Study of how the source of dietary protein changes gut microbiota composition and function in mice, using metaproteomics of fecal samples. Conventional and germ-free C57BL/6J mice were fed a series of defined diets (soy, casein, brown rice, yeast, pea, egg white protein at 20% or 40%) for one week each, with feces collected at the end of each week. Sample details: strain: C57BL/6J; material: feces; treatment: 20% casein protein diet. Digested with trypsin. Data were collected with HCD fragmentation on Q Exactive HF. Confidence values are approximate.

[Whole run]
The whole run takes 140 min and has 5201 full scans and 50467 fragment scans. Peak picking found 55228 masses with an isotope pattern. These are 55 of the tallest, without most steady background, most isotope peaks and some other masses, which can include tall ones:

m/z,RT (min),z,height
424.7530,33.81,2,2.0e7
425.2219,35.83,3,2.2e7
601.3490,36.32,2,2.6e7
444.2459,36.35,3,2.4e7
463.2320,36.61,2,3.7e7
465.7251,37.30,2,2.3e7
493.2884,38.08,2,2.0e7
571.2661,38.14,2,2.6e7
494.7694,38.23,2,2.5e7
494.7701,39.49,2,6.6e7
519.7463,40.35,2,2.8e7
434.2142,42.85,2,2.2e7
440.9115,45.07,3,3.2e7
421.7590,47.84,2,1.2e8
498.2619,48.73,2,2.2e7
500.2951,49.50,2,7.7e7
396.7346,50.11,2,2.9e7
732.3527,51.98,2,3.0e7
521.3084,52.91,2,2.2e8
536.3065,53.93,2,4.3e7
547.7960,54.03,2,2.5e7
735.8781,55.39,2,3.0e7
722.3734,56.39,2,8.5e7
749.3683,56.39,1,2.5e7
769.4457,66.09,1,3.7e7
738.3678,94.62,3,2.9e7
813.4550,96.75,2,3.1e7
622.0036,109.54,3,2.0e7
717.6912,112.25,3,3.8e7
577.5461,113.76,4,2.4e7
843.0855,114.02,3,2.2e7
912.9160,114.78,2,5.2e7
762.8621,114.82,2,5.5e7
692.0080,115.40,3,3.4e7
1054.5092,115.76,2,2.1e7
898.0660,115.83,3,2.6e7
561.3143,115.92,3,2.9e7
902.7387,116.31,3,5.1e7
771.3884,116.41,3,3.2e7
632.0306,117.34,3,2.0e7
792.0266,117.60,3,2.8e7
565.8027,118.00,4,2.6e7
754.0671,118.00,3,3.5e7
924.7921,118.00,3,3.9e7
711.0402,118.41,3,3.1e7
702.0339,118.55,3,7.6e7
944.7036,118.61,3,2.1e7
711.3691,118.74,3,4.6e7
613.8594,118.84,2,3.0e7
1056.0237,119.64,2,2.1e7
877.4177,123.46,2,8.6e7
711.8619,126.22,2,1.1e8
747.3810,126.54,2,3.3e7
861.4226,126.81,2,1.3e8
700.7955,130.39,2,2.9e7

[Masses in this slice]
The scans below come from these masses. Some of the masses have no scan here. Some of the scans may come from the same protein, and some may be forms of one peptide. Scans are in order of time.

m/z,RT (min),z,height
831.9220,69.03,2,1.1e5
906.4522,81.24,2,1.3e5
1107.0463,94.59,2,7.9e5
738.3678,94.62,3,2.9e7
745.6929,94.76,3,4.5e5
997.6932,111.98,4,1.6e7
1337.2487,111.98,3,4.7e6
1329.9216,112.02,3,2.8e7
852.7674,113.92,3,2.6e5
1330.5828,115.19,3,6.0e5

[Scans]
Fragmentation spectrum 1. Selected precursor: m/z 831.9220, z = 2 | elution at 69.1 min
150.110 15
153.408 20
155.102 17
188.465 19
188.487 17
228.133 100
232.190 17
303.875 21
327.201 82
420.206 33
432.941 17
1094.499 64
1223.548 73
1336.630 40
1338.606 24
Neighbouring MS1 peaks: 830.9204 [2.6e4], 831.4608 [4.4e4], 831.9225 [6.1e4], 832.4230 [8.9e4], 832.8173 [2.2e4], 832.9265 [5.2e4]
Peptide matches: {"INVLEGNEQFVDSAK": 0.90}
Source protein: Anionic trypsin-2 (Prss2, P07146, Mus musculus)
Peak assignments: 228.133: b2, 327.201: b3, 420.206: y4, 1094.499: y10, 1223.548: y11, 1336.630: y12

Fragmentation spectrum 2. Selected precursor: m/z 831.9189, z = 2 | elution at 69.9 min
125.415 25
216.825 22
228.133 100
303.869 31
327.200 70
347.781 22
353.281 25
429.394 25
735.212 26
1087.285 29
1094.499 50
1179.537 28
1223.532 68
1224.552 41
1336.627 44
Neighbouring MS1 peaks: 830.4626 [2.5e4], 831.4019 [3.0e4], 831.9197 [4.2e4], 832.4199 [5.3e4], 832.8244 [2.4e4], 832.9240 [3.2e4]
The same precursor as scan 1. Recurring here: scan 1's b2, b3, y10 and y12.
Peptide matches: {"INVLEGNEQFVDSAK": 0.90}
Source protein: Anionic trypsin-2 (Prss2, P07146, Mus musculus)
Peak assignments: 228.133: b2, 327.200: b3, 1094.499: y10, 1336.627: y12

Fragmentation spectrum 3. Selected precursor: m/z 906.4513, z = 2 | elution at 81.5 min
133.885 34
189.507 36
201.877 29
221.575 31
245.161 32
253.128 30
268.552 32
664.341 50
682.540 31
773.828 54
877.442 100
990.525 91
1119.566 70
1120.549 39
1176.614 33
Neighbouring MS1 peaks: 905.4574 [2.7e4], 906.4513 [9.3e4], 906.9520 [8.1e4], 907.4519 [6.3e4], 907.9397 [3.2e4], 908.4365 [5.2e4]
Peptide matches: {"LGEHNINVLEGNEQFV": 0.90}
Source protein: Anionic trypsin-2 (Prss2, P07146, Mus musculus) (or a close relative)
Peak assignments: 877.442: b8, 990.525: b9, 1119.566: b10

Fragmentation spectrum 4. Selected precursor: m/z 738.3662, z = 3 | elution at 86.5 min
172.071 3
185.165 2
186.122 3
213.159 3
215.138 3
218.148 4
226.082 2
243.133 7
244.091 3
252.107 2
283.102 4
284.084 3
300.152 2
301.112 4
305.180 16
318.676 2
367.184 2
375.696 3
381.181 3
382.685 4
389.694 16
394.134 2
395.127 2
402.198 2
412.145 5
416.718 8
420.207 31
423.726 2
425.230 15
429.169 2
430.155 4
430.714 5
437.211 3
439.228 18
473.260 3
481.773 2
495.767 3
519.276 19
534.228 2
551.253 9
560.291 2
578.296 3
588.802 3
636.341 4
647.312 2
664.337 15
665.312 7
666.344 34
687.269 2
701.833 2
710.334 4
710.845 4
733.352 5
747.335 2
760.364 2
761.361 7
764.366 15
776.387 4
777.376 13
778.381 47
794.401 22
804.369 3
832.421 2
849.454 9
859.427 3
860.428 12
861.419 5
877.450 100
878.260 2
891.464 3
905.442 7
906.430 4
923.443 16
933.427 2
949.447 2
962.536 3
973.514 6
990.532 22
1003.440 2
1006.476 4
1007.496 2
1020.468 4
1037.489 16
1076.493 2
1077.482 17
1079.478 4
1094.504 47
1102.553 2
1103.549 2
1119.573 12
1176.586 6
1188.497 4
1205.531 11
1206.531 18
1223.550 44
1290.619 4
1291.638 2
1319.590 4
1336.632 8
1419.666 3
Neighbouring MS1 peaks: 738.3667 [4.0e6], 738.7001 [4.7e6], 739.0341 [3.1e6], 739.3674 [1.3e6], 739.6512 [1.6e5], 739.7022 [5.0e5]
Relative to scan 3, this peptide measures about 401.19 Da heavier. Recurring here: that scan's b8, b9 and b10.
Peptide matches: {"LGEHNINVLEGNEQFVDSAK": 0.99}
Source protein: Anionic trypsin-2 (Prss2, P07146, Mus musculus)
Peak assignments: 172.071: int(GN), 185.165: int(VL-CO), 213.159: int(VL), 215.138: int(LE-CO), 218.148: y2, 226.082: int(NE-H2O), 243.133: int(LE), 244.091: int(NE), 252.107: int(HN), 283.102: int(EGN-H2O), 300.152: b3, 301.112: int(EGN), 305.180: y3, 381.181: b7-NH3²⁺, 389.694: b7²⁺, 402.198: y4-H2O, 420.207: y4, 429.169: int(GNEQ), 430.155: int(EGNE), 430.714: b8-NH3²⁺, 437.211: b4, 439.228: b8²⁺, 495.767: b9²⁺, 519.276: y5, 534.228: b5-NH3, 551.253: b5, 560.291: b10²⁺, 588.802: b11²⁺, 636.341: a6, 647.312: b6-NH3, 664.337: b6, 666.344: y6, 701.833: b13-NH3²⁺, 760.364: b7-H2O, 761.361: b7-NH3, 776.387: y7-H2O, 777.376: y7-NH3, 778.381: b7, 794.401: y7, 849.454: a8, 860.428: b8-NH3, 877.450: b8, 905.442: y8-H2O, 923.443: y8, 962.536: a9, 973.514: b9-NH3, 990.532: b9, 1020.468: y9-NH3, 1037.489: y9, 1076.493: y10-H2O, 1077.482: y10-NH3, 1094.504: y10, 1102.553: b10-NH3, 1103.549: b10-NH3 M+1, 1119.573: b10, 1176.586: b11, 1205.531: y11-H2O, 1206.531: y11-NH3, 1223.550: y11, 1336.632: y12, 1419.666: b13

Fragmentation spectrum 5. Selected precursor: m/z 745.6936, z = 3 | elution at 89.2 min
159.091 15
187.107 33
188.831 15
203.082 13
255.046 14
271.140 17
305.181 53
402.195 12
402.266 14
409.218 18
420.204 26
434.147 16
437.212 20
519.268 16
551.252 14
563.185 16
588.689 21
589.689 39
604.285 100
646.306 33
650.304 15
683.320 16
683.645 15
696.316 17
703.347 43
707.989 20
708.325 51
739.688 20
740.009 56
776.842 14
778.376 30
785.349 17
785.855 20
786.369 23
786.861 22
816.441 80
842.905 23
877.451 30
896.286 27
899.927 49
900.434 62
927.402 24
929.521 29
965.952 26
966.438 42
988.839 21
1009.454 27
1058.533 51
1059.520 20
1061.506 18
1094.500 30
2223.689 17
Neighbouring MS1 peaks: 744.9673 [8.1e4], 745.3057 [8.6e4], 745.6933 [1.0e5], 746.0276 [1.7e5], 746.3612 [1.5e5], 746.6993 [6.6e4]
Compared with scan 4, the neutral mass is about 21.98 Da heavier. The peaks in common include that scan's b4, b5, b7, b8, y3, y4, y5 and y10.
Peptide matches: {"LGEHNINVLEGNEQFVDSAK with a sodium ion in place of a proton (+21.982 Da) (unlocalised)": 0.90}
Source protein: Anionic trypsin-2 (Prss2, P07146, Mus musculus)
Peak assignments: 305.181: y3, 402.195: y4-H2O, 409.218: a4, 420.204: y4, 437.212: b4, 519.268: y5, 551.252: b5, 707.989: y19³⁺, 708.325: y19³⁺ M+1, 739.688: parent-H2O³⁺, 740.009: parent-NH3³⁺, 776.842: b14-NH3²⁺, 778.376: b7, 785.349: b14²⁺, 785.855: b14²⁺ M+1, 786.369: y14²⁺, 842.905: y15²⁺, 877.451: b8, 899.927: y16²⁺, 900.434: y16²⁺ M+1, 965.952: b17²⁺, 1009.454: b18²⁺, 1061.506: y19²⁺, 1094.500: y10

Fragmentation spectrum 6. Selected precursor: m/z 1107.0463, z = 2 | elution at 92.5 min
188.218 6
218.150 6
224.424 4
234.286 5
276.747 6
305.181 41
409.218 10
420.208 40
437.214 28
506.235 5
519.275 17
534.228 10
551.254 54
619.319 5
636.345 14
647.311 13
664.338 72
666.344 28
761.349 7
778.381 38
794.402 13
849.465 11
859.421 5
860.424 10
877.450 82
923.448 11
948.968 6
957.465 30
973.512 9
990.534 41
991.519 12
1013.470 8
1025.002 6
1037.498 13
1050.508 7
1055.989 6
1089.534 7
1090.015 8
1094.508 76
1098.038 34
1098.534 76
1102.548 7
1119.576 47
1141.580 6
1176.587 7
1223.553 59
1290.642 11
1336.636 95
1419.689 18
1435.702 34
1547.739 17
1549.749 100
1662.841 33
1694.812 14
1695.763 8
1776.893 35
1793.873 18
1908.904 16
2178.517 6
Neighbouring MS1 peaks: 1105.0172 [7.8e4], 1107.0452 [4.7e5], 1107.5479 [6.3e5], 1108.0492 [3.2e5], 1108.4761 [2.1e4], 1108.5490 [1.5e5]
The same neutral mass as scan 4, in a different charge state, but 6 min later. The peaks in common include that scan's y4, y5, y6, y7, y8, y10, y11 and y12.
Peptide matches: {"LGEHNINVLEGNEQFVDSAK": 0.99}
Source protein: Anionic trypsin-2 (Prss2, P07146, Mus musculus)
Peak assignments: 218.150: y2, 305.181: y3, 409.218: a4, 420.208: y4, 437.214: b4, 519.275: y5, 534.228: b5-NH3, 551.254: b5, 636.345: a6, 647.311: b6-NH3, 664.338: b6, 666.344: y6, 761.349: b7-NH3, 778.381: b7, 794.402: y7, 860.424: b8-NH3, 877.450: b8, 923.448: y8, 957.465: y17²⁺, 973.512: b9-NH3, 990.534: b9, 1013.470: y18-NH3²⁺, 1050.508: y19²⁺, 1094.508: y10, 1098.038: parent-H2O²⁺, 1098.534: parent-NH3²⁺, 1102.548: b10-NH3, 1119.576: b10, 1176.587: b11, 1223.553: y11, 1290.642: b12, 1336.636: y12, 1419.689: b13, 1435.702: y13, 1547.739: b14, 1549.749: y14, 1662.841: y15, 1694.812: b15, 1793.873: b16, 1908.904: b17

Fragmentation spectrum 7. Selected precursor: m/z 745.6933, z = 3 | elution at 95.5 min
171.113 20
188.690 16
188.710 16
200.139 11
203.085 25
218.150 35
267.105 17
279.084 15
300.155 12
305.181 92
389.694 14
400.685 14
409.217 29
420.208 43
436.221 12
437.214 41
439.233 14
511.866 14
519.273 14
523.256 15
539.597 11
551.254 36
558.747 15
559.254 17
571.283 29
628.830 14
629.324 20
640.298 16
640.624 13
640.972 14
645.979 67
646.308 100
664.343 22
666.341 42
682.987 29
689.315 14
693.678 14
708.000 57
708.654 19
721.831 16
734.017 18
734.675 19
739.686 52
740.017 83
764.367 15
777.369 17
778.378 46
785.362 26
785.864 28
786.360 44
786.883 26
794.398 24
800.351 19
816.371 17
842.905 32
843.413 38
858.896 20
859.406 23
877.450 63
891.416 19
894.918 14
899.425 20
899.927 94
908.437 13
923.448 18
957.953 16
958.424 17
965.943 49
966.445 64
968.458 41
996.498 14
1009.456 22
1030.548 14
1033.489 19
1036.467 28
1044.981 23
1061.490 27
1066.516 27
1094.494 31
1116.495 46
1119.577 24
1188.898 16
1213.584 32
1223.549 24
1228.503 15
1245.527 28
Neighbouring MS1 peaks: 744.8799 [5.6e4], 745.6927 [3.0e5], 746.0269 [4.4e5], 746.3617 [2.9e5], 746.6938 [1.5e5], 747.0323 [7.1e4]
Same precursor as scan 5, but 6 min later. A modification may sit on another residue here, which would move the fragments between the two sites. Recurring here: scan 5's y3, y4, y5, y14²⁺, y15²⁺, y16²⁺, y19²⁺ and y19³⁺.
Peptide matches: {"LGEHNINVLEGNEQFVDSAK and a sodium ion in place of a proton (+21.982 Da), position not fixed by the fragments": 0.90}
Source protein: Anionic trypsin-2 (Prss2, P07146, Mus musculus)
Peak assignments: 171.113: b2, 200.139: y2-H2O, 218.150: y2, 267.105: int(EH), 300.155: b3, 305.181: y3, 389.694: b7²⁺, 409.217: a4, 420.208: y4, 437.214: b4, 439.233: b8²⁺, 519.273: y5, 551.254: b5, 558.747: y10²⁺, 559.254: y10²⁺ M+1, 645.979: y17³⁺, 646.308: y17³⁺ M+1, 664.343: b6, 666.341: y6, 708.000: y19³⁺, 739.686: parent-H2O³⁺, 740.017: parent-NH3³⁺, 777.369: y7-NH3, 778.378: b7, 785.362: b14²⁺, 785.864: b14²⁺ M+1, 786.360: y14²⁺, 794.398: y7, 842.905: y15²⁺, 843.413: y15²⁺ M+1, 858.896: b15²⁺, 877.450: b8, 891.416: y16-NH3²⁺, 899.425: b16-H2O²⁺, 899.927: y16²⁺, 908.437: b16²⁺, 965.943: b17²⁺, 966.445: b17²⁺ M+1, 968.458: y17²⁺, 1009.456: b18²⁺, 1036.467: b19-NH3²⁺, 1044.981: b19²⁺, 1061.490: y19²⁺, 1116.495: y10, 1119.577: b10, 1228.503: y11-NH3, 1245.527: y11

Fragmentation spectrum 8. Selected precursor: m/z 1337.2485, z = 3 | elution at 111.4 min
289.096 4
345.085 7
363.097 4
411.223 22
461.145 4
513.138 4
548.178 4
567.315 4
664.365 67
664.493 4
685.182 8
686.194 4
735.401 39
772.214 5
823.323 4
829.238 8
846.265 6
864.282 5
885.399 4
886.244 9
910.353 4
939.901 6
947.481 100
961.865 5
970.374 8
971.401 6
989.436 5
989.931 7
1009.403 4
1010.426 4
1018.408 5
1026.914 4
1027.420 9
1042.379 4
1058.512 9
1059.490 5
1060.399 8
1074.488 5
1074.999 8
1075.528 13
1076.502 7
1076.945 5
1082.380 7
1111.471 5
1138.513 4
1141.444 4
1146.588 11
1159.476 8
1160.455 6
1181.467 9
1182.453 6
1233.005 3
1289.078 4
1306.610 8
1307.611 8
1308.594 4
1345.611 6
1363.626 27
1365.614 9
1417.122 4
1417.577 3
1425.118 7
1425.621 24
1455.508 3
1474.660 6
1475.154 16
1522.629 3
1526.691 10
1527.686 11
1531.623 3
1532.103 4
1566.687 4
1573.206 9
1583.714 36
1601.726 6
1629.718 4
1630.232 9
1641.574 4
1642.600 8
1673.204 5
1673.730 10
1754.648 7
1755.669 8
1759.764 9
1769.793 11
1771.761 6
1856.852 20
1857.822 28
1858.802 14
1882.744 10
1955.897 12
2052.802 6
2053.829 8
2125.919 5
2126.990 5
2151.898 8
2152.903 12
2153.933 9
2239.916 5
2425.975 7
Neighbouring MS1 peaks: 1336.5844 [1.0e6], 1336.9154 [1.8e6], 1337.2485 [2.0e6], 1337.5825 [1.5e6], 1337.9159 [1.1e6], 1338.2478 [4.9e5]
Peptide matches: {"DSC(cam)QGDSGGPVVC(cam)NGELQGIVSWGYGC(cam)ALADNPGVYTK, carrying a sodium ion in place of a proton (+21.982 Da) at an undetermined site": 0.40}
Source protein: a variant or close relative of Anionic trypsin-2 (Prss2, P07146, Mus musculus), if the peptide is right
Peak assignments: 289.096: int(GC(cam)A), 345.085: b3-H2O, 363.097: b3, 411.223: y3, 461.145: int(C(cam)NGE), 548.178: b5, 567.315: y5, 664.365: y6, 685.182: b6, 772.214: b7, 829.238: b8, 886.244: b9, 1082.380: b11, 1181.467: b12, 1455.508: b14, 1641.574: b16, 1754.648: b17, 1882.744: b18, 2052.802: b20, 2151.898: b21, 2152.903: b21 M+1

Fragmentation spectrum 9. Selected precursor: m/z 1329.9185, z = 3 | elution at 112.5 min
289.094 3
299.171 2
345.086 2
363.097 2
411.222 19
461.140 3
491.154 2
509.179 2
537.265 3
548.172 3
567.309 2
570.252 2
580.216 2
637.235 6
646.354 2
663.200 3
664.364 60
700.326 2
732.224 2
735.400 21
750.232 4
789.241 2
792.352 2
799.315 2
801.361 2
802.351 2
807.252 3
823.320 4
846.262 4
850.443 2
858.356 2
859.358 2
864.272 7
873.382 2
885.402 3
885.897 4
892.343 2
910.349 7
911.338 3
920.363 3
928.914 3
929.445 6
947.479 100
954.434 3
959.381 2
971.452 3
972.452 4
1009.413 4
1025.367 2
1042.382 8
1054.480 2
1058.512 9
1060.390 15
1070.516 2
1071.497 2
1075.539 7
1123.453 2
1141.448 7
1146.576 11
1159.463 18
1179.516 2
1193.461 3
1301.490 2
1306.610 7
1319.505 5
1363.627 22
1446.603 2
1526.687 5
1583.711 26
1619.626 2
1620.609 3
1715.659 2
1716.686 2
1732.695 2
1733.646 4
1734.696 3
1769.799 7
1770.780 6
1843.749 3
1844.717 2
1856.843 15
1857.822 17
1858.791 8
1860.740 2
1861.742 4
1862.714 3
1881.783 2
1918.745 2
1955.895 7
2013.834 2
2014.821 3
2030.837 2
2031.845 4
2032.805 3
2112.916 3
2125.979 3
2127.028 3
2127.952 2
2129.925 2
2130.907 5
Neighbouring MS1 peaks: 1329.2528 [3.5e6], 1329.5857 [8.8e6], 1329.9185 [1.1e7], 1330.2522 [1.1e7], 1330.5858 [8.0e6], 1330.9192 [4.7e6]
Peptide matches: {"DSC(cam)QGDSGGPVVC(cam)NGELQGIVSWGYGC(cam)ALADNPGVYTK": 0.90}
Source protein: a variant or close relative of Anionic trypsin-2 (Prss2, P07146, Mus musculus)
Peak assignments: 289.094: int(GC(cam)A), 299.171: int(LQG), 345.086: b3-H2O, 363.097: b3, 411.222: y3, 461.140: int(C(cam)QGD), 491.154: b4, 548.172: b5, 567.309: y5, 646.354: y6-H2O, 663.200: b6, 664.364: y6, 732.224: b7-H2O, 750.232: b7, 789.241: b8-H2O, 807.252: b8, 846.262: b9-H2O, 864.272: b9, 1042.382: b11-H2O, 1060.390: b11, 1141.448: b12-H2O, 1159.463: b12, 1301.490: b13-H2O, 1319.505: b13, 1619.626: b16, 1715.659: b17-NH3, 1732.695: b17, 1843.749: b18-NH3, 1860.740: b18, 1861.742: b18 M+1, 2013.834: b20-NH3, 2014.821: b20-NH3 M+1, 2030.837: b20, 2031.845: b20 M+1, 2112.916: b21-NH3, 2129.925: b21

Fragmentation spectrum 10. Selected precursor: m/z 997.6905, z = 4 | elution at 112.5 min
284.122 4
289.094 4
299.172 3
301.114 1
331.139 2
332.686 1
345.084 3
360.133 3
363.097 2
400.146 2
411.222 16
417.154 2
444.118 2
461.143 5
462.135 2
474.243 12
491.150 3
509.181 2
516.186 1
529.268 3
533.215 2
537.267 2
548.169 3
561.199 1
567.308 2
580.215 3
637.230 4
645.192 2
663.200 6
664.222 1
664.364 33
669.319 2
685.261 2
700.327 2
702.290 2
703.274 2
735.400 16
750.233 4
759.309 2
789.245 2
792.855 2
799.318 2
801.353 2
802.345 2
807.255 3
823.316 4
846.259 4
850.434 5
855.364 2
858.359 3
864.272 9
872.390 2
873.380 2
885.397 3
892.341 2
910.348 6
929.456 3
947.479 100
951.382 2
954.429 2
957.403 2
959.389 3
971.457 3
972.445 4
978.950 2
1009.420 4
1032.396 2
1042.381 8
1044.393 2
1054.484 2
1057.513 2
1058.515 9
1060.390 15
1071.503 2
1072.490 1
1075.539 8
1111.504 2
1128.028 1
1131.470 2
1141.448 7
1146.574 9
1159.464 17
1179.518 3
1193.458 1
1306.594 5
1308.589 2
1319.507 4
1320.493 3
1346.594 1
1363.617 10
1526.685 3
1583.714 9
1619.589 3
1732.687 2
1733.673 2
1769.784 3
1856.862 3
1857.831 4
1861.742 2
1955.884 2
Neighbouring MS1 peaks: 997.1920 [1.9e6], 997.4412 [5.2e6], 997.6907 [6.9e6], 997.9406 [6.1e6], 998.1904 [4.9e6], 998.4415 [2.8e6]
The same neutral mass as scan 9, at another charge and at about the same time. Shared peaks include scan 9's b9, b11, b12, b13, b17, y3, y5 and y6.
Peptide matches: {"DSC(cam)QGDSGGPVVC(cam)NGELQGIVSWGYGC(cam)ALADNPGVYTK": 0.90}
Source protein: a variant or close relative of Anionic trypsin-2 (Prss2, P07146, Mus musculus)
Peak assignments: 289.094: int(GC(cam)A), 299.172: int(LQG), 301.114: int(QGD), 331.139: int(SWG), 332.686: y6²⁺, 345.084: b3-H2O, 363.097: b3, 411.222: y3, 461.143: int(C(cam)QGD), 491.150: b4, 548.169: b5, 567.308: y5, 645.192: b6-H2O, 663.200: b6, 664.364: y6, 750.233: b7, 789.245: b8-H2O, 807.255: b8, 846.259: b9-H2O, 864.272: b9, 1032.396: a11, 1042.381: b11-H2O, 1060.390: b11, 1131.470: a12, 1141.448: b12-H2O, 1159.464: b12, 1319.507: b13, 1619.589: b16, 1732.687: b17

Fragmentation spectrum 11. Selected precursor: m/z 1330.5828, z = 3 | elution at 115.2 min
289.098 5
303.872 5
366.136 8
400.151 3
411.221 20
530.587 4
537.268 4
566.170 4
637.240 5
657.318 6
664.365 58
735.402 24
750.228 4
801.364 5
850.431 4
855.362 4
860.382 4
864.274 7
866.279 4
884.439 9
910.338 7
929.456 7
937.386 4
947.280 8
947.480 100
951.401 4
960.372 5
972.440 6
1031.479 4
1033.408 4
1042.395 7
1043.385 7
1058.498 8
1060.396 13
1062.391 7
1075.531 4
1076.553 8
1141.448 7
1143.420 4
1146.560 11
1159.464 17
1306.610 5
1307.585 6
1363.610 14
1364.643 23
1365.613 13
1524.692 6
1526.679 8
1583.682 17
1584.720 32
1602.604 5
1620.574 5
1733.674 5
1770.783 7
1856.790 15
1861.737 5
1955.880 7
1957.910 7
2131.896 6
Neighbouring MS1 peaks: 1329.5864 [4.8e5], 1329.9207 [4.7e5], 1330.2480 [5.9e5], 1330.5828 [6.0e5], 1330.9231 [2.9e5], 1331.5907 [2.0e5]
Peptide matches: {"DSC(cam)QGDSGGPVVC(cam)N(deam)GELQGIVSWGYGC(cam)ALADNPGVYTK with an M+1 precursor": 0.90}
Source protein: a variant or close relative of Anionic trypsin-2 (Prss2, P07146, Mus musculus)
Peak assignments: 289.098: int(GC(cam)A), 411.221: y3, 664.365: y6, 750.228: b7, 864.274: b9, 1042.395: b11-H2O, 1043.385: b11-NH3, 1060.396: b11, 1141.448: b12-H2O, 1159.464: b12, 1602.604: b16-H2O, 1620.574: b16, 1733.674: b17, 1861.737: b18, 1957.910: y18

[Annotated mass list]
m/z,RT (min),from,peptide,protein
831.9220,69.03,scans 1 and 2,INVLEGNEQFVDSAK,Prss2
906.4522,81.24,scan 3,LGEHNINVLEGNEQFV,Prss2 (or a close relative)
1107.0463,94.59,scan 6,LGEHNINVLEGNEQFVDSAK,Prss2
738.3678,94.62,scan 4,LGEHNINVLEGNEQFVDSAK,Prss2
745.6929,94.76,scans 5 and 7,LGEHNINVLEGNEQFVDSAK with a sodium ion in place of a proton (+21.982 Da) (unlocalised),Prss2
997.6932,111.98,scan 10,DSC(cam)QGDSGGPVVC(cam)NGELQGIVSWGYGC(cam)ALADNPGVYTK,a variant or close relative of Prss2
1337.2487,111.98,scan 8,DSC(cam)QGDSGGPVVC(cam)NGELQGIVSWGYGC(cam)ALADNPGVYTK with a sodium ion in place of a proton (+21.982 Da); the site is not settled (only a guess),"a variant or close relative of Prss2, if the peptide is right"
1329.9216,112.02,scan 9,DSC(cam)QGDSGGPVVC(cam)NGELQGIVSWGYGC(cam)ALADNPGVYTK,a variant or close relative of Prss2
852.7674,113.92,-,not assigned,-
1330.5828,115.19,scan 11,DSC(cam)QGDSGGPVVC(cam)N(deam)GELQGIVSWGYGC(cam)ALADNPGVYTK with an M+1 precursor,a variant or close relative of Prss2

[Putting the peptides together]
- Scans 1, 2, 3, 4, 5, 6, 7, 9, 10 and 11: 4 peptides of Anionic trypsin-2 (Prss2, P07146, Mus musculus) or of its close relatives. Scan 8 may belong here too.